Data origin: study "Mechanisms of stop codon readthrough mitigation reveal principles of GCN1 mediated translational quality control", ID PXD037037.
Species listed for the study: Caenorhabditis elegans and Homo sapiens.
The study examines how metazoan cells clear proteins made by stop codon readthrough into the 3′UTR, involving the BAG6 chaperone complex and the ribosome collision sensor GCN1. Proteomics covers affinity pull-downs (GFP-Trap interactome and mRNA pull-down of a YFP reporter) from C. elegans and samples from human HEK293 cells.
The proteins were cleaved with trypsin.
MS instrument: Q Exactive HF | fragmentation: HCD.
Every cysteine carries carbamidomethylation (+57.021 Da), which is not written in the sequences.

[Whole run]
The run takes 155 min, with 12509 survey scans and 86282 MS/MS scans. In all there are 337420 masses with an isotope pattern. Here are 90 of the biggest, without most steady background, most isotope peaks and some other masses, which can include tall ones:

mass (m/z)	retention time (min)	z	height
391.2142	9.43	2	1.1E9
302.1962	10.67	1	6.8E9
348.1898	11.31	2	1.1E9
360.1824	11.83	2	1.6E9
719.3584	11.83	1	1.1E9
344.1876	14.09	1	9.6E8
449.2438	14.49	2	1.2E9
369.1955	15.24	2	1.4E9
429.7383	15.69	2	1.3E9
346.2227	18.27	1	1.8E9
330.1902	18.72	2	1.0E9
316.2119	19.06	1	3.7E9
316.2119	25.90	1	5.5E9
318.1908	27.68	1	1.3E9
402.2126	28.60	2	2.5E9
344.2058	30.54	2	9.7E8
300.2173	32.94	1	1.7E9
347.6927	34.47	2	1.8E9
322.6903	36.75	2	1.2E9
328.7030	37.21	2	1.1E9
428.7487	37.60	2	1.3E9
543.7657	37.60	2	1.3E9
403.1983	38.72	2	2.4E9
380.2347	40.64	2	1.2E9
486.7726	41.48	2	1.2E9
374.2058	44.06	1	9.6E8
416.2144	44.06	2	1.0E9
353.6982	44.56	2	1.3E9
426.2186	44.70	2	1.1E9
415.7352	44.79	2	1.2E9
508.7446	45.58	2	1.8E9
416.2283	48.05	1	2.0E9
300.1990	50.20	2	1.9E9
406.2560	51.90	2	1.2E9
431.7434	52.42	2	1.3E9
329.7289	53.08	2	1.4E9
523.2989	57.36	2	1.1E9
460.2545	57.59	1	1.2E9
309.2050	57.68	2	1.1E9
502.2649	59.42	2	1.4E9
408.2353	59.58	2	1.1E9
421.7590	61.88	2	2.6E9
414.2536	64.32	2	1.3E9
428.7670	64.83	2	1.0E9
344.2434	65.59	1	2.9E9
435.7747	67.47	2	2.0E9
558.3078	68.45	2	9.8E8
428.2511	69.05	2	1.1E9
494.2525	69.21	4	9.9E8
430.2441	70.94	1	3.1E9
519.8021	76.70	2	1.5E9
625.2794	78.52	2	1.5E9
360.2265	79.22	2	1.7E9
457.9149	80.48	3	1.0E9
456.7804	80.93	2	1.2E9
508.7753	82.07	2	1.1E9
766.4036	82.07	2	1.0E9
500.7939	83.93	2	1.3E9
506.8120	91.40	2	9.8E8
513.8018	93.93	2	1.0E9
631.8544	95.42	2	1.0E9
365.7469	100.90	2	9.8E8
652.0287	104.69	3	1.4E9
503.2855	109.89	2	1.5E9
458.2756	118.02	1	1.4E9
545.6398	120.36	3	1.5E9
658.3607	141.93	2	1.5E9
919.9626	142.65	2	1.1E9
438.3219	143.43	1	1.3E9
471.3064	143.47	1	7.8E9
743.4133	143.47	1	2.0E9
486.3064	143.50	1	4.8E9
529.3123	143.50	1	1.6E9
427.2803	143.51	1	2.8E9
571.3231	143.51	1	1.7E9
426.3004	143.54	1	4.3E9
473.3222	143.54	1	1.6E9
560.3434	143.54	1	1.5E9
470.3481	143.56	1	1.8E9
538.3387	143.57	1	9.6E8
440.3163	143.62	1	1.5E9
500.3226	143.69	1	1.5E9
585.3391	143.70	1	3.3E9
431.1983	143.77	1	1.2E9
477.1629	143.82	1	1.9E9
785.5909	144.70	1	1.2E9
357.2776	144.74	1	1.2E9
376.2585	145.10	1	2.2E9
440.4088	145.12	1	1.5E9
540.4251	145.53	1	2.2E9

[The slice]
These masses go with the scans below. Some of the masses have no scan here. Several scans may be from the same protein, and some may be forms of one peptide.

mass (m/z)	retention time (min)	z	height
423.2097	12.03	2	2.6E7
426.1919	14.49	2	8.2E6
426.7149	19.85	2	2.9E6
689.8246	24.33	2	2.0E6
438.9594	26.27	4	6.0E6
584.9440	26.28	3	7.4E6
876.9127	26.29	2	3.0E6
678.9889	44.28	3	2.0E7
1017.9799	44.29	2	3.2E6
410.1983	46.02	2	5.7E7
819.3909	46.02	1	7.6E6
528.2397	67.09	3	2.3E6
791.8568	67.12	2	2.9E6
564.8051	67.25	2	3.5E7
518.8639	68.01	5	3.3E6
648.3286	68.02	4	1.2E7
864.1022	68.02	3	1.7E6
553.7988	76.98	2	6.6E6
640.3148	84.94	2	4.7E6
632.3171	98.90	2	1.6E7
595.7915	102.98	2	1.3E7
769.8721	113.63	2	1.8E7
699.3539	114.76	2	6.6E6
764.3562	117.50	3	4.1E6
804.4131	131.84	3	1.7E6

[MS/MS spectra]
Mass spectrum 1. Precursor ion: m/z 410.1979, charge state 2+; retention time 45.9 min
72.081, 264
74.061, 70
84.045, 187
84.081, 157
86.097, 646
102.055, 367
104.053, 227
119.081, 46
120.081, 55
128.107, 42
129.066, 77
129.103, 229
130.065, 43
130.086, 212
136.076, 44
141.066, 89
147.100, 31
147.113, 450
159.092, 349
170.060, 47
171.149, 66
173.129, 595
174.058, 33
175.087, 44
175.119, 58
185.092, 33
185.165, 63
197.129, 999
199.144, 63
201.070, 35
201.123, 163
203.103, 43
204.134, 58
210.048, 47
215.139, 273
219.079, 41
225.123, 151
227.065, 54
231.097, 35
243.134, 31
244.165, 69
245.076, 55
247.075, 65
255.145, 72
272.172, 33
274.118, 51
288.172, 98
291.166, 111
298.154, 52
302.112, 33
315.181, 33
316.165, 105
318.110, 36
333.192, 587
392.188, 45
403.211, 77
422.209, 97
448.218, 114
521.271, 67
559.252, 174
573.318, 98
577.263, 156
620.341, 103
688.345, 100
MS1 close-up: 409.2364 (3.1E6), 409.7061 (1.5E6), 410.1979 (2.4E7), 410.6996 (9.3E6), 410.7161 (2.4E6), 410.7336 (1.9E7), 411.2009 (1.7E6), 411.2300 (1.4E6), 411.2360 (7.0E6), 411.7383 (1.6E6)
Rank 1: MDAVMPR
Match confidence: 90%
From: SHSP domain-containing protein (hsp-43, H2KYS1)
Annotated peaks: 72.081 [imm(V)], 104.053 [imm(M)], 175.119 [y1], 219.079 [a2], 243.134 [y4-NH3 2+], 247.075 [b2], 255.145 [y2-NH3], 272.172 [y2], 318.110 [b3], 403.211 [y3], 573.318 [y5], 688.345 [y6]

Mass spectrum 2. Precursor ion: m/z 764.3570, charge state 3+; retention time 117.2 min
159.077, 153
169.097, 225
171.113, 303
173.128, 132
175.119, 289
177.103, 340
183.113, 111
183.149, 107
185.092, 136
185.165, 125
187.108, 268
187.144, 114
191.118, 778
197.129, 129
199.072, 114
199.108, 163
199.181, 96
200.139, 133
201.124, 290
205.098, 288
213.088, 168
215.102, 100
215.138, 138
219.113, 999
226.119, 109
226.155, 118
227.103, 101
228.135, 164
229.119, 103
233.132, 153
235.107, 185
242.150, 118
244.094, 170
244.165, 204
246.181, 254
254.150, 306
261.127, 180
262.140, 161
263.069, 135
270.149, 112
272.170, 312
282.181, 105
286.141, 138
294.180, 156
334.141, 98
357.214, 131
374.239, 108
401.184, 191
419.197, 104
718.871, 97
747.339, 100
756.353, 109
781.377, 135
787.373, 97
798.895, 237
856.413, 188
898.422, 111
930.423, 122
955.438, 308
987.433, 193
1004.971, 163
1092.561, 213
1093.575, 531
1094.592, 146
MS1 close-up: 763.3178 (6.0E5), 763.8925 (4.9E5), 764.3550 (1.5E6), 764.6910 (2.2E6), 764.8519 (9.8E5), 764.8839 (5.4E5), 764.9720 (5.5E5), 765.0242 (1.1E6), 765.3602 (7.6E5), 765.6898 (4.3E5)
Rank 1: FAVDM[Oxidation]DCYQFRPEEIQVK
Match confidence: 90%
From: SHSP domain-containing protein (hsp-43, H2KYS1)
Annotated peaks: 191.118 [a2], 219.113 [b2], 244.165 [y4 2+], 246.181 [y2], 286.141 [int AVD], 357.214 [y3-NH3], 374.239 [y3], 718.871 [y11 2+], 798.895 [y12 2+], 856.413 [y13 2+], 955.438 [y15-CH4SO 2+], 987.433 [y15 2+]

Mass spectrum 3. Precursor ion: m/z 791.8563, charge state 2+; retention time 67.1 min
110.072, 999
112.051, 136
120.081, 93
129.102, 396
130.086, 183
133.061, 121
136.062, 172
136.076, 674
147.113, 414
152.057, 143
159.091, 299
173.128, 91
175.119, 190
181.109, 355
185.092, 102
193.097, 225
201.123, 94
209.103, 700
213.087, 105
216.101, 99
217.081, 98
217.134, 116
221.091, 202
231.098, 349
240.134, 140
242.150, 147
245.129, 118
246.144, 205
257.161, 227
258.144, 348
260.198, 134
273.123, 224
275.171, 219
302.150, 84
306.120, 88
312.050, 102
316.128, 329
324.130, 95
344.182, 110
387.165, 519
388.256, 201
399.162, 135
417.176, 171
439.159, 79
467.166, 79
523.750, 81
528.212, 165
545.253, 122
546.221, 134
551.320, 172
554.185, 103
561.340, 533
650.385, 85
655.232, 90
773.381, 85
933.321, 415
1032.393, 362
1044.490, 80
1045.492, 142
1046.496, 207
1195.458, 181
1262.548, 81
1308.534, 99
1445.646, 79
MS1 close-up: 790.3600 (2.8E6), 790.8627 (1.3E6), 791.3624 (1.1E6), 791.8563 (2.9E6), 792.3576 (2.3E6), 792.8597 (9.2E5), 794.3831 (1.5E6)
Rank 1: HADDDTYDVYLQK
Match confidence: 99%
From: PAW domain-containing protein (CELE_Y50D4B.4, A0A0K3ASH9)
Annotated peaks: 110.072 [imm(H)], 129.102 [y1-H2O], 130.086 [y1-NH3], 136.076 [imm(Y)], 147.113 [y1], 181.109 [a2], 209.103 [b2], 217.081 [int DT], 242.150 [int LQ], 257.161 [y2-H2O], 258.144 [y2-NH3], 275.171 [y2], 306.120 [b3-H2O], 324.130 [b3], 388.256 [y3], 439.159 [b4], 467.166 [b8 2+], 551.320 [y4], 554.185 [b5], 650.385 [y5], 655.232 [b6], 933.321 [b8], 1032.393 [b9], 1195.458 [b10], 1308.534 [b11], 1445.646 [y12]

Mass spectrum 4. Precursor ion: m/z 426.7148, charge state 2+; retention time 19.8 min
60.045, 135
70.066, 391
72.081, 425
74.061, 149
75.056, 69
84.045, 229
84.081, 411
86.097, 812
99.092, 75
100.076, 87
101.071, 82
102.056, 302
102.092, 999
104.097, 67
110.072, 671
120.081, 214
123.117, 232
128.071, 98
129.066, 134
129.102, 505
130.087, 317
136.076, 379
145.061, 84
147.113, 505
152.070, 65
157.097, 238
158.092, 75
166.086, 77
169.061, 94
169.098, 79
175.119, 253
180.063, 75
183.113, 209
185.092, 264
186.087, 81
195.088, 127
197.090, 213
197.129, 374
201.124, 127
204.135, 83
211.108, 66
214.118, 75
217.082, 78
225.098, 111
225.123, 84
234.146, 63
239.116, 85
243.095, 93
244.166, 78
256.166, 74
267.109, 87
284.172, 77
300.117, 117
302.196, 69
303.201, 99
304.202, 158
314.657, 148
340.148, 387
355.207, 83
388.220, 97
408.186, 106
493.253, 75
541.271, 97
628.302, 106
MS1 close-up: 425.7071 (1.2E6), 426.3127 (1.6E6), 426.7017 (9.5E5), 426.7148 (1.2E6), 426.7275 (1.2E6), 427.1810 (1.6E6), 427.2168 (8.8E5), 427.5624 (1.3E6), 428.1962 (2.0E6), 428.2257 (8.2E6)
Rank 1: [Gln->pyro-Glu]-QLSGEAHK
Match confidence: 99%
From: Myosin-2 (myo-2, P12845)
Annotated peaks: 60.045 [imm(S)], 84.045 [a1], 84.081 [imm(K-NH3)], 86.097 [imm(L/I)], 101.071 [imm(Q)], 102.056 [imm(E)], 110.072 [imm(H)], 129.102 [y1-H2O], 130.087 [y1-NH3], 147.113 [y1], 197.129 [a2], 225.123 [b2], 284.172 [y2], 314.657 [y6 2+], 355.207 [y3], 541.271 [y5], 628.302 [y6]

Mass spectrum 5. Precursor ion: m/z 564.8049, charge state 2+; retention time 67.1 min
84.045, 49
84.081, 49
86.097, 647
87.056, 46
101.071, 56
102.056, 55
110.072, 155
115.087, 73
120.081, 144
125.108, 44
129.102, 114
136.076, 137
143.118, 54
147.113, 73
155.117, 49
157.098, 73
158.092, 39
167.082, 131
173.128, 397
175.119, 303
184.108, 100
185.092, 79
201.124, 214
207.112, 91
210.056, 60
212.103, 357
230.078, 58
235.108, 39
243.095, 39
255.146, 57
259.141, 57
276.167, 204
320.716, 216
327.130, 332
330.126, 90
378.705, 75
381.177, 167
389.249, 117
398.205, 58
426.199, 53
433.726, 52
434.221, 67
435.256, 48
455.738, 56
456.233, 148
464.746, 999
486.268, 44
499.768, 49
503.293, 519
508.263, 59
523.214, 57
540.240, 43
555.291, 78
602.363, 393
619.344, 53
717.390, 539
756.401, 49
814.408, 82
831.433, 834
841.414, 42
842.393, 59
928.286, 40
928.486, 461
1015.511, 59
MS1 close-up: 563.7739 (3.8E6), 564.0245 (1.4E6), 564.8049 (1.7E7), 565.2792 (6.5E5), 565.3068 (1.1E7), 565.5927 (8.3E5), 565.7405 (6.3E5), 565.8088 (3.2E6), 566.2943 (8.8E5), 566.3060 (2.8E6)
Rank 1: LSPNDVNITR
Match confidence: 99%
From: SHSP domain-containing protein (hsp-43, H2KYS1)
Annotated peaks: 86.097 [imm(L/I)], 87.056 [imm(N)], 157.098 [int SP-CO], 158.092 [y1-NH3], 167.082 [int SP-H2O], 173.128 [a2], 175.119 [y1], 184.108 [int PN-CO], 185.092 [int SP], 201.124 [b2], 212.103 [int PN], 230.078 [int ND], 259.141 [y2-NH3], 276.167 [y2], 327.130 [int PND], 389.249 [y3], 426.199 [int PNDV], 455.738 [y8-H2O 2+], 456.233 [y8-NH3 2+], 464.746 [y8 2+], 486.268 [y4-NH3], 503.293 [y4], 508.263 [y9 2+], 540.240 [int PNDVN], 602.363 [y5], 717.390 [y6], 814.408 [y7-NH3], 831.433 [y7], 928.486 [y8], 1015.511 [y9]

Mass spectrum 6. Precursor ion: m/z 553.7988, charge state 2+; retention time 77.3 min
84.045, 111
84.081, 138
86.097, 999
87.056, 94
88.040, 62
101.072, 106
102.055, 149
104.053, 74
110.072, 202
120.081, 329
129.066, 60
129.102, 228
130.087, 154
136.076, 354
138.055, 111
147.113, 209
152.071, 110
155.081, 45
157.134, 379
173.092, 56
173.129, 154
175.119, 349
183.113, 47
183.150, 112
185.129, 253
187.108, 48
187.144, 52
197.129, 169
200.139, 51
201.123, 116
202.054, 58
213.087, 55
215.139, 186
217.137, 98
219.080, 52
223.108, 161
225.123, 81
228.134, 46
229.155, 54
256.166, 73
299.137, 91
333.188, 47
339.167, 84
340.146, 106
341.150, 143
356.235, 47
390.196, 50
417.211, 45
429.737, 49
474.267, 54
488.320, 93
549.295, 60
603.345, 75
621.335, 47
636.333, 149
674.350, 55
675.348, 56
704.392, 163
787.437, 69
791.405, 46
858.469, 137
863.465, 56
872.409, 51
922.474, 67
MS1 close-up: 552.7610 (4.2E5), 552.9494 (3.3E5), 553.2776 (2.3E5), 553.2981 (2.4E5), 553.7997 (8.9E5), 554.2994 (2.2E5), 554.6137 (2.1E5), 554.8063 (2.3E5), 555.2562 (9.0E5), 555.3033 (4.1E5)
Rank 1: ALAM[Oxidation]TDSLLR
Match confidence: 99%
From: RRM domain-containing protein (pabp-2, Q93233)
Annotated peaks: 86.097 [imm(L/I)], 88.040 [imm(D)], 104.053 [imm(M)], 157.134 [a2], 175.119 [y1], 185.129 [b2], 256.166 [b3], 417.211 [y7-H2O 2+], 488.320 [y4], 603.345 [y5], 704.392 [y6], 858.469 [y8-CH4SO], 922.474 [y8]

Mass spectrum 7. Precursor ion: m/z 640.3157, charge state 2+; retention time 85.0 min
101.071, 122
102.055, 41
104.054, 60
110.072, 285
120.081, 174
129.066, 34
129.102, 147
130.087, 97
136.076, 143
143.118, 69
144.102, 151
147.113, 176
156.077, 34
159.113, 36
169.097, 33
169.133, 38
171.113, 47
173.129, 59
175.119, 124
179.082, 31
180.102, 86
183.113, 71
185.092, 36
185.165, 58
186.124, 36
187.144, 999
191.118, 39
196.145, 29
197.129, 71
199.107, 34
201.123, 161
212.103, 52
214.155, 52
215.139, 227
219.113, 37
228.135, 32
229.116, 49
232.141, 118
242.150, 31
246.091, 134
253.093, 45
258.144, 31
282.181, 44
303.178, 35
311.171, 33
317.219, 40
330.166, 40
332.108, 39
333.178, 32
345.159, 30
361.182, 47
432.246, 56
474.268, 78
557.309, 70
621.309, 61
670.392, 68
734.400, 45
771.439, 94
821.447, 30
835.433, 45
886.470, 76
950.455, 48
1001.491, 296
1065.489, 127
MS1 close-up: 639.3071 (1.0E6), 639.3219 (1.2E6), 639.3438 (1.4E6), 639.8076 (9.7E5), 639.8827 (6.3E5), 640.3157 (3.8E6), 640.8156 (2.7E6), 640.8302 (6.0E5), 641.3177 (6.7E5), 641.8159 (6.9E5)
Rank 1: TLDDTLM[Oxidation]IEGR
Match confidence: 99%
From: SHSP domain-containing protein (hsp-43, H2KYS1)
Annotated peaks: 102.055 [imm(E)], 104.054 [imm(M)], 175.119 [y1], 187.144 [a2], 197.129 [b2-H2O], 215.139 [b2], 232.141 [y2], 330.166 [b3], 332.108 [int DDT], 361.182 [y3], 474.268 [y4], 557.309 [y5-CH4SO], 621.309 [y5], 670.392 [y6-CH4SO], 771.439 [y7-CH4SO], 835.433 [y7], 950.455 [y8], 1001.491 [y9-CH4SO], 1065.489 [y9]

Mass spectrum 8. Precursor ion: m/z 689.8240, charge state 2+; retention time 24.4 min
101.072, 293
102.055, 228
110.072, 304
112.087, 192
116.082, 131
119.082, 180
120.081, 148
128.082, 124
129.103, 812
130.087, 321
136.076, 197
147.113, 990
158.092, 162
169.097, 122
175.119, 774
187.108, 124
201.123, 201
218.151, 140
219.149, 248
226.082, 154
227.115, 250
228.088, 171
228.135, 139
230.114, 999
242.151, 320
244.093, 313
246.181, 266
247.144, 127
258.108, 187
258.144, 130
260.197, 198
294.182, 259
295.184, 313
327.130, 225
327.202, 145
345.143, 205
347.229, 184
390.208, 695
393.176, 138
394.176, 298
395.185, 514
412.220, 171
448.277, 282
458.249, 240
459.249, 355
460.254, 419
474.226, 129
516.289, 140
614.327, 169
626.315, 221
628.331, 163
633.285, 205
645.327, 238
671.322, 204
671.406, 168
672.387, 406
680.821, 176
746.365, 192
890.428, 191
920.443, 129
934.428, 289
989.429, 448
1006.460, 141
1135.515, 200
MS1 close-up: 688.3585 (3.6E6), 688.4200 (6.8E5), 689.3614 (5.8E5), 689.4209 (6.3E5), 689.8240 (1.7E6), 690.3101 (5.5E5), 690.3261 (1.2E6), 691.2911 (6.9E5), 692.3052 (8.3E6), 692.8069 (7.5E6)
Rank 1: SREEMLQDQSR
Match confidence: 99%
From: Myosin-2 (myo-2, P12845)
Annotated peaks: 101.072 [imm(Q)], 102.055 [imm(E)], 112.087 [imm(R-NH3)], 158.092 [y1-NH3], 175.119 [y1], 227.115 [b2-NH3], 390.208 [y3], 633.285 [y5], 680.821 [parent-H2O 2+], 746.365 [b6], 989.429 [b8], 1006.460 [y8], 1135.515 [y9]

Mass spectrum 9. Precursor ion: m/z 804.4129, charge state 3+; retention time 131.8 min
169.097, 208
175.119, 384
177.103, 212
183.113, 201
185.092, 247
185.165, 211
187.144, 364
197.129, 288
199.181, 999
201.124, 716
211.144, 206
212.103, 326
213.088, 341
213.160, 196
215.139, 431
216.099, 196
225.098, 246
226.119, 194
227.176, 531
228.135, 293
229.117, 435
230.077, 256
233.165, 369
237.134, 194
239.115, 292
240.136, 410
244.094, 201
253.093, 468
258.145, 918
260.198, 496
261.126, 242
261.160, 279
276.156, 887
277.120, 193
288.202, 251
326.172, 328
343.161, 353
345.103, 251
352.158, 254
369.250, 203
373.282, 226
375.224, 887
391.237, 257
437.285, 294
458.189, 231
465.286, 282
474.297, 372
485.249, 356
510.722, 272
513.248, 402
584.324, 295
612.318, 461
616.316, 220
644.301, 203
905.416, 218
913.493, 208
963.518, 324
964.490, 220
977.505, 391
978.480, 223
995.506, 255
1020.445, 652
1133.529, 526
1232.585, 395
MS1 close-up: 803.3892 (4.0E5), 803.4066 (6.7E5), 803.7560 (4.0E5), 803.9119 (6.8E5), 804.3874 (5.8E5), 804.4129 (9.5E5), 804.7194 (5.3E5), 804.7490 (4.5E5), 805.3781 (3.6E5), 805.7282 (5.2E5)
Rank 1: unknown

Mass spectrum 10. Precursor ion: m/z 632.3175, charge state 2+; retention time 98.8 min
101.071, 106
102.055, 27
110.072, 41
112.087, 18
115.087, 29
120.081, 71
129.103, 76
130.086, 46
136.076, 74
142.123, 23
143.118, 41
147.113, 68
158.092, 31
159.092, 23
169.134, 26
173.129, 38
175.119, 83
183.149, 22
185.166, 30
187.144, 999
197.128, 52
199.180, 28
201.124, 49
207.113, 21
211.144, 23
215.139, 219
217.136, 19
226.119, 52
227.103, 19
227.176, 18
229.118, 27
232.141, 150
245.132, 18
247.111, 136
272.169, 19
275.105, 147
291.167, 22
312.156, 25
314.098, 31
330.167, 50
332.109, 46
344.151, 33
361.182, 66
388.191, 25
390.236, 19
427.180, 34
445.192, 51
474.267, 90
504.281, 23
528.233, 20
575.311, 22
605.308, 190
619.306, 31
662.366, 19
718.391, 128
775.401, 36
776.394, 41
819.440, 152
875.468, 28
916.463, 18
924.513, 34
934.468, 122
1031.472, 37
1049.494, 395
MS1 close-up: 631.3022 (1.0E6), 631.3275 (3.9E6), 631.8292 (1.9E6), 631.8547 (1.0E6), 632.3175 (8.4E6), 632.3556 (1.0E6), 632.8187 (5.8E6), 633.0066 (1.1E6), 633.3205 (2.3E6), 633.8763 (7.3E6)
Compared with scan 7, the neutral mass is about 16.00 Da lighter. The peaks in common include scan 7's b2, b3, y1, y2, y3 and y4. Moved by the same mass: that scan's y5 to 605.308, y7 to 819.440, y8 to 934.468, y9 to 1049.494.
Rank 1: TLDDTLMIEGR
Match confidence: 99%
From: SHSP domain-containing protein (hsp-43, H2KYS1)
Annotated peaks: 102.055 [imm(E)], 112.087 [imm(R-NH3)], 158.092 [y1-NH3], 175.119 [y1], 187.144 [a2], 197.128 [b2-H2O], 201.124 [int LD-CO], 215.139 [b2], 217.136 [int LM-CO], 229.118 [int LD], 232.141 [y2], 245.132 [int LM], 312.156 [b3-H2O], 314.098 [int DDT-H2O], 330.167 [b3], 332.109 [int DDT], 361.182 [y3], 427.180 [b4-H2O], 445.192 [b4], 474.267 [y4], 528.233 [b5-H2O], 605.308 [y5], 718.391 [y6], 819.440 [y7], 916.463 [y8-H2O], 934.468 [y8], 1049.494 [y9]

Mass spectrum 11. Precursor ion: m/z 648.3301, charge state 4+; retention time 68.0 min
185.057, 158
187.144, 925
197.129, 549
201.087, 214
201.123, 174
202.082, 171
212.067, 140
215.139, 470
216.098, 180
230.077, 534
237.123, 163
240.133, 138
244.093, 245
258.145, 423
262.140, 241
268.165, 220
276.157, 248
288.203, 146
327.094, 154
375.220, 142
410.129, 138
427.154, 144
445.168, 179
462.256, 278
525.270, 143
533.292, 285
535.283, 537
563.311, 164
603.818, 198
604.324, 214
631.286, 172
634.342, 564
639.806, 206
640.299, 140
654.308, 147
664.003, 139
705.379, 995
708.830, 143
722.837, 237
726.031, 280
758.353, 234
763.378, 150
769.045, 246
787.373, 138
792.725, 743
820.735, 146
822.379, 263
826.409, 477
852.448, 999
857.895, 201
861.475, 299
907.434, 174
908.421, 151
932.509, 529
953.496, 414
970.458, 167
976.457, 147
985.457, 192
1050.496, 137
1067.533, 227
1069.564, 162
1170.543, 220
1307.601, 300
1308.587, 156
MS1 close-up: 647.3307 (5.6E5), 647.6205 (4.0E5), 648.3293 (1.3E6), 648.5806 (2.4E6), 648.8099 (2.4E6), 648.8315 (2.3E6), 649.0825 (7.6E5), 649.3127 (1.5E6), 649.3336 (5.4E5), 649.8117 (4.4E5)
Rank 1: LTAEADANRLEAEHHAQAVSSLEK
Match confidence: 90%
From: Myosin-2 (myo-2, P12845)
Annotated peaks: 187.144 [a2], 197.129 [b2-H2O], 215.139 [b2], 258.145 [y2-H2O], 268.165 [b3-H2O], 276.157 [y2], 535.283 [y10 2+], 563.311 [y5], 603.818 [y11 2+], 604.324 [y11 2+ M+1], 654.308 [b7-H2O], 664.003 [y18 3+], 726.031 [y20 3+], 769.045 [y21 3+], 792.725 [y22 3+], 826.409 [y23 3+], 861.475 [y8], 932.509 [y9], 1069.564 [y10]
Likely co-fragmented peptide: DNNTFATASLDK (2+), giving 230.077 [b2], 262.140 [y2], 445.168 [b4], 462.256 [y4], 533.292 [y5], 634.342 [y6], 705.379 [y7], 852.448 [y8], 953.496 [y9], 1067.533 [y10]

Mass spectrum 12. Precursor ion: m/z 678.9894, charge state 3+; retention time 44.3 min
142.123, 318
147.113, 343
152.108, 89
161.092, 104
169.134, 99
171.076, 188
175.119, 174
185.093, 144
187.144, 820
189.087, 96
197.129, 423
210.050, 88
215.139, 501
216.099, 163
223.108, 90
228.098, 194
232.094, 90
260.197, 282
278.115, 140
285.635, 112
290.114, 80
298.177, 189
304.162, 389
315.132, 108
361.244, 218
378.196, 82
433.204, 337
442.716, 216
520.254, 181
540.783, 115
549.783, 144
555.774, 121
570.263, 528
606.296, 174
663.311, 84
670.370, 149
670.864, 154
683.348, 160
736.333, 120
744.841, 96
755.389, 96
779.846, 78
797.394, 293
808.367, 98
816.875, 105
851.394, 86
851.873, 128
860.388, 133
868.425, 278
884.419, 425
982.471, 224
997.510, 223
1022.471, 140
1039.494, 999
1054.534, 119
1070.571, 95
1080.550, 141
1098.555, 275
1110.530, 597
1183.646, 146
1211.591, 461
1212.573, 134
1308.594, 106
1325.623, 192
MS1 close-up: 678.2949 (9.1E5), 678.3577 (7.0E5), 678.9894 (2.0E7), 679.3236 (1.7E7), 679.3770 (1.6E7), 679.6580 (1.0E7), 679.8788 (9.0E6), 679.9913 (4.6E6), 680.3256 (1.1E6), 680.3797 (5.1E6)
Rank 1: ITTSGSYNTAGNANLHEER
Match confidence: 99%
From: SHSP domain-containing protein (hsp-43, H2KYS1)
Annotated peaks: 161.092 [int TS-CO], 171.076 [int TS-H2O], 175.119 [y1], 187.144 [a2], 189.087 [int TS], 197.129 [b2-H2O], 215.139 [b2], 216.099 [int NT], 232.094 [int SGS], 278.115 [int YN], 285.635 [y4 2+], 298.177 [b3-H2O], 304.162 [y2], 433.204 [y3], 520.254 [y9 2+], 555.774 [y10 2+], 570.263 [y4], 606.296 [y11 2+], 663.311 [y12 2+], 683.348 [y5], 736.333 [y13-NH3 2+], 744.841 [y13 2+], 779.846 [y14-NH3 2+], 797.394 [y6], 808.367 [y15-NH3 2+], 816.875 [y15 2+], 851.394 [y7-NH3], 851.873 [y16-NH3 2+], 860.388 [y16 2+], 868.425 [y7], 982.471 [y8], 1022.471 [y9-NH3], 1039.494 [y9], 1110.530 [y10], 1308.594 [y12-NH3], 1325.623 [y12]
Likely co-fragmented peptide: RIENNQELTLK (2+), giving 147.113 [y1], 260.197 [y2], 361.244 [y3], 884.419 [b7], 997.510 [b8], 1098.555 [b9]

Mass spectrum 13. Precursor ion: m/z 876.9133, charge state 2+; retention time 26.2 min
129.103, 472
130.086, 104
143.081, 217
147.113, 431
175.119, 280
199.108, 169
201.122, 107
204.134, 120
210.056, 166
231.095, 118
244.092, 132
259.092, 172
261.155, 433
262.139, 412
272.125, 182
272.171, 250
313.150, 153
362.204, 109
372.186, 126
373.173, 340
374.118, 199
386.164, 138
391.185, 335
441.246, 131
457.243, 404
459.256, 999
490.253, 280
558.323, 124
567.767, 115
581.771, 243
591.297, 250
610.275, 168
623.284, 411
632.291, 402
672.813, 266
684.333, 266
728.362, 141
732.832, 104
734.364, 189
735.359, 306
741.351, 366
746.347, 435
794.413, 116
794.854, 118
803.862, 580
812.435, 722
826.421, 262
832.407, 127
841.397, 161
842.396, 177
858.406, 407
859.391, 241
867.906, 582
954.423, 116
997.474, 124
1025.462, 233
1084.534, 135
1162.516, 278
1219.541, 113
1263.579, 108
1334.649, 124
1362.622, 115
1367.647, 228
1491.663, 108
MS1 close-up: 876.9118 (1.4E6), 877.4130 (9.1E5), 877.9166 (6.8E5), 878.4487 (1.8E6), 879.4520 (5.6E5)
Rank 1: AAENPADREAHTVEDK
Match confidence: 99%
From: Saposin B-type domain-containing protein (spp-14, Q2XN18)
Annotated peaks: 129.103 [y1-H2O], 130.086 [y1-NH3], 143.081 [b2], 147.113 [y1], 201.122 [int TV], 244.092 [int EN], 262.139 [y2], 272.125 [b3], 373.173 [y3-H2O], 386.164 [b4], 391.185 [y3], 490.253 [y4], 581.771 [b11 2+], 591.297 [y5], 623.284 [b12-H2O 2+], 632.291 [b12 2+], 672.813 [b13-H2O 2+], 684.333 [y12 2+], 728.362 [y6], 732.832 [y13-NH3 2+], 741.351 [y13 2+], 746.347 [b14 2+], 794.854 [b15-H2O 2+], 803.862 [b15 2+], 841.397 [y15 2+], 867.906 [parent-H2O 2+], 954.423 [b9], 997.474 [a10], 1025.462 [b10], 1084.534 [y9], 1162.516 [b11], 1263.579 [b12], 1334.649 [a13], 1362.622 [b13], 1367.647 [y12], 1491.663 [b14]

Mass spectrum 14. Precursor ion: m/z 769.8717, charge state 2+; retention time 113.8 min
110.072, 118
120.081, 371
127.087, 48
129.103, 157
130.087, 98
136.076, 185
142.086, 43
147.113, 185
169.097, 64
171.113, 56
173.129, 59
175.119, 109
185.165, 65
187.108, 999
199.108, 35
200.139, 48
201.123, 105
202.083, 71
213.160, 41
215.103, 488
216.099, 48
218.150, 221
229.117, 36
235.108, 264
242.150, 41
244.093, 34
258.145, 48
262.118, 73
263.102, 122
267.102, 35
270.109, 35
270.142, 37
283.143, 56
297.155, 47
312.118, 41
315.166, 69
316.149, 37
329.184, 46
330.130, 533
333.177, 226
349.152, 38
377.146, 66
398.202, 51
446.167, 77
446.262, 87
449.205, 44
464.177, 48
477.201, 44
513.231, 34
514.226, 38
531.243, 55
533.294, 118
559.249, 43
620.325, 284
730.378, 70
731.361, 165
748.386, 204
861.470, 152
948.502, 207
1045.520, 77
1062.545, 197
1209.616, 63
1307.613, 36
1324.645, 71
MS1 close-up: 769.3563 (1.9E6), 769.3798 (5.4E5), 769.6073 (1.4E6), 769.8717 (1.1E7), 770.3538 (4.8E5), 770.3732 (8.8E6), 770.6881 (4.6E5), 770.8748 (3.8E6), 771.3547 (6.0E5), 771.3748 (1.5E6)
Rank 1: DVDFNSIQSSIDAK
Match confidence: 99%
From: SHSP domain-containing protein (hsp-43, H2KYS1)
Annotated peaks: 120.081 [imm(F)], 129.103 [y1-H2O], 130.087 [y1-NH3], 147.113 [y1], 187.108 [a2], 200.139 [y2-H2O], 201.123 [y2-NH3], 202.083 [int NS], 215.103 [b2], 216.099 [int QS], 218.150 [y2], 229.117 [int ID], 235.108 [int DF-CO], 242.150 [int IQ], 262.118 [int FN], 263.102 [int DF], 312.118 [b3-H2O], 315.166 [y3-H2O], 316.149 [y3-NH3], 329.184 [int SIQ], 330.130 [b3], 333.177 [y3], 349.152 [int FNS], 377.146 [int DFN], 446.262 [y4], 449.205 [a4], 464.177 [int DFNS], 477.201 [b4], 533.294 [y5], 620.325 [y6], 730.378 [y7-H2O], 731.361 [y7-NH3], 748.386 [y7], 861.470 [y8], 948.502 [y9], 1045.520 [y10-NH3], 1062.545 [y10], 1209.616 [y11], 1307.613 [y12-NH3], 1324.645 [y12]

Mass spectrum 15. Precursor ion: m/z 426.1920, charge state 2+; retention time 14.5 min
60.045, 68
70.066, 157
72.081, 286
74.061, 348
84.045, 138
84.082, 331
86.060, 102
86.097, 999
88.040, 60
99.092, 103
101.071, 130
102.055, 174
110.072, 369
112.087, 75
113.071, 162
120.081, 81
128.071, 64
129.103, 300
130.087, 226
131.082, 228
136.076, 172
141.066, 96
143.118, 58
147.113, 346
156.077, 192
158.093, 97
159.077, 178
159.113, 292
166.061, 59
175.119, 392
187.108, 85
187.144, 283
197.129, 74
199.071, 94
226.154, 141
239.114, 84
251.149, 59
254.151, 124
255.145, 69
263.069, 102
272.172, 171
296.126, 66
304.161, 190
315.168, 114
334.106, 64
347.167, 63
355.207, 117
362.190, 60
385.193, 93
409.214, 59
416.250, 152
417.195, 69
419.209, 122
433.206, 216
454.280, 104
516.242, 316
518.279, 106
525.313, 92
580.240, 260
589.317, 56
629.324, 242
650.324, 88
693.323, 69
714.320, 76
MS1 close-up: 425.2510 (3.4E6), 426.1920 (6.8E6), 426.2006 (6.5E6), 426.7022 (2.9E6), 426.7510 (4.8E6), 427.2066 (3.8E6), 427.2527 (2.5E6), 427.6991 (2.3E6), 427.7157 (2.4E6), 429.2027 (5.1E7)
Rank 1: M[Oxidation]DAVM[Oxidation]PR
Match confidence: 99%
From: SHSP domain-containing protein (hsp-43, H2KYS1)
Annotated peaks: 70.066 [imm(P)], 72.081 [imm(V)], 88.040 [imm(D)], 112.087 [imm(R-NH3)], 158.093 [y1-NH3], 175.119 [y1], 199.071 [b2-CH4SO], 255.145 [y2-NH3], 263.069 [b2], 272.172 [y2], 334.106 [b3], 355.207 [y3-CH4SO], 419.209 [y3], 454.280 [y4-CH4SO], 518.279 [y4], 525.313 [y5-CH4SO], 589.317 [y5]

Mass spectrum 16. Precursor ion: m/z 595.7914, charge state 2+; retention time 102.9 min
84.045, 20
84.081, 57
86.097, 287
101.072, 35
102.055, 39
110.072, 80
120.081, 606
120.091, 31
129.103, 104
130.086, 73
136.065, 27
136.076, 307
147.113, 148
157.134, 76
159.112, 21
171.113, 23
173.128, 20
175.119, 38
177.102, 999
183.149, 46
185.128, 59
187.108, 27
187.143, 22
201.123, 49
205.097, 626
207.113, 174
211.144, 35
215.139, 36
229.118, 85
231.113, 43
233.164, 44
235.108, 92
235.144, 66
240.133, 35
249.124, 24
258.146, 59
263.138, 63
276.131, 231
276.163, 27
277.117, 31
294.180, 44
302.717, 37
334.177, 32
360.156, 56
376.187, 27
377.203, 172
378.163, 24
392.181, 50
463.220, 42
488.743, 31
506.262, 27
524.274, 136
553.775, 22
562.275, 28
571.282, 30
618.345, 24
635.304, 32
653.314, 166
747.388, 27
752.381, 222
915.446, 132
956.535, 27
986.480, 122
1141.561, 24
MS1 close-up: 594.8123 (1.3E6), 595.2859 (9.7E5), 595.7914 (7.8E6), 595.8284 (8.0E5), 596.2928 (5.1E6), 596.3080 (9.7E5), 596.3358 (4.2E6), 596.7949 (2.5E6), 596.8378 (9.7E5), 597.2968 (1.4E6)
Rank 1: GFAYVEFTEK
Match confidence: 99%
From: RRM domain-containing protein (pabp-2, Q93233)
Annotated peaks: 84.045 [imm(E-H2O)], 84.081 [imm(K-NH3)], 102.055 [imm(E)], 120.081 [imm(F)], 129.103 [y1-H2O], 130.086 [y1-NH3], 136.076 [imm(Y)], 147.113 [y1], 177.102 [a2], 201.123 [int VE-CO], 205.097 [b2], 207.113 [int AY-CO], 229.118 [int VE], 231.113 [int FT-H2O], 235.108 [int AY], 235.144 [int YV-CO], 249.124 [int FT], 258.146 [y2-H2O], 263.138 [int YV], 276.131 [b3], 277.117 [int EF], 334.177 [int AYV], 360.156 [int EFT-H2O], 376.187 [int VEF], 377.203 [y3], 378.163 [int EFT], 392.181 [int YVE], 463.220 [int AYVE], 506.262 [y4-H2O], 524.274 [y4], 635.304 [y5-H2O], 653.314 [y5], 752.381 [y6], 915.446 [y7], 986.480 [y8]

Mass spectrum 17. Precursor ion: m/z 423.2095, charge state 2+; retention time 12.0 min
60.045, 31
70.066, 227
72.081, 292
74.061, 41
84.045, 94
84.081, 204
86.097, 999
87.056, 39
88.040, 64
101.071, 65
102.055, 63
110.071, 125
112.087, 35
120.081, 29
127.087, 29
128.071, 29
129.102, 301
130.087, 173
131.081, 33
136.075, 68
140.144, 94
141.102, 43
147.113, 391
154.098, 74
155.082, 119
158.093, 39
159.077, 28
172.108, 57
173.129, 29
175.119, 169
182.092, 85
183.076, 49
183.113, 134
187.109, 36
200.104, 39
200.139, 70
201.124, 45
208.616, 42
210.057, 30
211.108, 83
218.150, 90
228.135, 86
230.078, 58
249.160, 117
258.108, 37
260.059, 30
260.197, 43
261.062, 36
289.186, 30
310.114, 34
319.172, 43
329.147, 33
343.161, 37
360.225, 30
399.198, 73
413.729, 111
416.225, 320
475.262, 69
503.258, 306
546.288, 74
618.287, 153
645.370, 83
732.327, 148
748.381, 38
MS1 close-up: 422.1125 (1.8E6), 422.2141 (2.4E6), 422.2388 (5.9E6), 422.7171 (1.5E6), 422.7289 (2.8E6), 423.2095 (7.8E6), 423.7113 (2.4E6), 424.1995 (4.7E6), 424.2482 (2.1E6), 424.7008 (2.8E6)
Rank 1: LNDSPGSR
Match confidence: 99%
From: SHSP domain-containing protein (hsp-43, H2KYS1)
Annotated peaks: 60.045 [imm(S)], 70.066 [imm(P)], 86.097 [imm(L/I)], 87.056 [imm(N)], 88.040 [imm(D)], 112.087 [imm(R-NH3)], 127.087 [int PG-CO], 155.082 [int PG], 158.093 [y1-NH3], 175.119 [y1], 200.104 [y4-NH3 2+], 200.139 [a2], 208.616 [y4 2+], 211.108 [b2-NH3], 228.135 [b2], 230.078 [int ND], 319.172 [y3], 329.147 [int SPGS], 343.161 [b3], 399.198 [y4-NH3], 416.225 [y4], 503.258 [y5], 618.287 [y6], 732.327 [y7]

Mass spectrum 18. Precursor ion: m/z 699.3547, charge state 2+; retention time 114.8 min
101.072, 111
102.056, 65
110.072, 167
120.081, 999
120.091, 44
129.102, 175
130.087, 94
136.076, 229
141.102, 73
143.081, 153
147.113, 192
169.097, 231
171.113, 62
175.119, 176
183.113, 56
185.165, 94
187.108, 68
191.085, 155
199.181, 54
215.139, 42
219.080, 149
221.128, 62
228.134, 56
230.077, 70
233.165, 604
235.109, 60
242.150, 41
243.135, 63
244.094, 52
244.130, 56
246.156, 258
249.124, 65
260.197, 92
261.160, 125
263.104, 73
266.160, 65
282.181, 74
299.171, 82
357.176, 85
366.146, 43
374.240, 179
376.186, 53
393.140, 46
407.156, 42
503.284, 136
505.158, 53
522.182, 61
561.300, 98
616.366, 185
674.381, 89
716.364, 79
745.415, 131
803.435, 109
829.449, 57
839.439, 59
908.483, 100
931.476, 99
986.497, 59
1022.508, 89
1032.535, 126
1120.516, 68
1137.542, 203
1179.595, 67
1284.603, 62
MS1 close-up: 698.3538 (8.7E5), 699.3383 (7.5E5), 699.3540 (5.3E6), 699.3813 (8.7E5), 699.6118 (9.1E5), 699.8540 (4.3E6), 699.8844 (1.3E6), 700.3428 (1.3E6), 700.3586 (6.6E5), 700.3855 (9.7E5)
Rank 1: IFDNYELENLK
Match confidence: 99%
From: G Protein, Alpha subunit (gpa-17, Q9N4F4)
Annotated peaks: 102.056 [imm(E)], 120.081 [imm(F)], 129.102 [y1-H2O], 130.087 [y1-NH3], 136.076 [imm(Y)], 147.113 [y1], 215.139 [int EL-CO], 228.134 [int NL], 230.077 [int DN], 233.165 [a2], 235.109 [int FD-CO], 243.135 [int EL], 244.094 [int EN], 260.197 [y2], 261.160 [b2], 263.104 [int FD], 357.176 [int LEN], 374.240 [y3], 376.186 [b3], 393.140 [int DNY], 407.156 [int NYE], 503.284 [y4], 522.182 [int DNYE], 616.366 [y5], 745.415 [y6], 1022.508 [y8], 1137.542 [y9], 1284.603 [y10]
Likely co-fragmented peptide: SMFTQEISLDAR (2+), giving 175.119 [y1], 219.080 [b2], 246.156 [y2], 366.146 [b3], 561.300 [y5], 674.381 [y6], 1032.535 [y9], 1179.595 [y10]

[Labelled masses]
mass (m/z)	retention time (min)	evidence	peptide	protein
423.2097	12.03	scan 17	LNDSPGSR	hsp-43
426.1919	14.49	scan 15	M[Oxidation]DAVM[Oxidation]PR	hsp-43
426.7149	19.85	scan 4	[Gln->pyro-Glu]-QLSGEAHK	myo-2
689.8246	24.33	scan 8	SREEMLQDQSR	myo-2
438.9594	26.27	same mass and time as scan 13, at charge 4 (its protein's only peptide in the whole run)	AAENPADREAHTVEDK	spp-14 (rests on one peptide)
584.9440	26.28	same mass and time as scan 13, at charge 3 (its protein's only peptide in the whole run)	AAENPADREAHTVEDK	spp-14 (rests on one peptide)
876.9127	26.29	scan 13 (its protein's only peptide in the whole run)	AAENPADREAHTVEDK	spp-14 (rests on one peptide)
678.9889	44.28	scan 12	ITTSGSYNTAGNANLHEER	hsp-43
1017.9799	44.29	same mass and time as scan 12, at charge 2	ITTSGSYNTAGNANLHEER	hsp-43
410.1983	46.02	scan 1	MDAVMPR	hsp-43
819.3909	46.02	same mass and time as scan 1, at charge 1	MDAVMPR	hsp-43
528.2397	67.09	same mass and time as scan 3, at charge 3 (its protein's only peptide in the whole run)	HADDDTYDVYLQK	PAW domain-containing protein (A0A0K3ASH9) (rests on one peptide)
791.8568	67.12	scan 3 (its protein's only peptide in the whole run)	HADDDTYDVYLQK	PAW domain-containing protein (A0A0K3ASH9) (rests on one peptide)
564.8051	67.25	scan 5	LSPNDVNITR	hsp-43
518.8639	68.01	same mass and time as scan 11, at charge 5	LTAEADANRLEAEHHAQAVSSLEK	myo-2
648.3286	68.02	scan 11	LTAEADANRLEAEHHAQAVSSLEK	myo-2
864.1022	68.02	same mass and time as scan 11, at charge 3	LTAEADANRLEAEHHAQAVSSLEK	myo-2
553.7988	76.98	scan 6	ALAM[Oxidation]TDSLLR	pabp-2
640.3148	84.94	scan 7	TLDDTLM[Oxidation]IEGR	hsp-43
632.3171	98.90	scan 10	TLDDTLMIEGR	hsp-43
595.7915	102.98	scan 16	GFAYVEFTEK	pabp-2
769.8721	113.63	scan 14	DVDFNSIQSSIDAK	hsp-43
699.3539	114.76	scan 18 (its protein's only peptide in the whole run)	IFDNYELENLK	gpa-17 (rests on one peptide)
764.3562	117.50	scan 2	FAVDM[Oxidation]DCYQFRPEEIQVK	hsp-43
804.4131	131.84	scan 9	unknown	-

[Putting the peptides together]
- Scans 1, 2, 5, 7, 10, 12, 14, 15 and 17: 7 peptides of SHSP domain-containing protein (hsp-43, H2KYS1). These scans cover residues 61-67, 114-142, 166-179, 247-254, 273-282 and 295-313 of its 368 residues.
- Scans 4, 8 and 11: 3 peptides of Myosin-2 (myo-2, P12845). These scans cover residues 15-25, 1437-1460 and 1492-1499 of its 1947 residues.
- Scans 6 and 16: 2 peptides of RRM domain-containing protein (pabp-2, Q93233). These scans cover residues 120-129 and 135-144 of its 205 residues.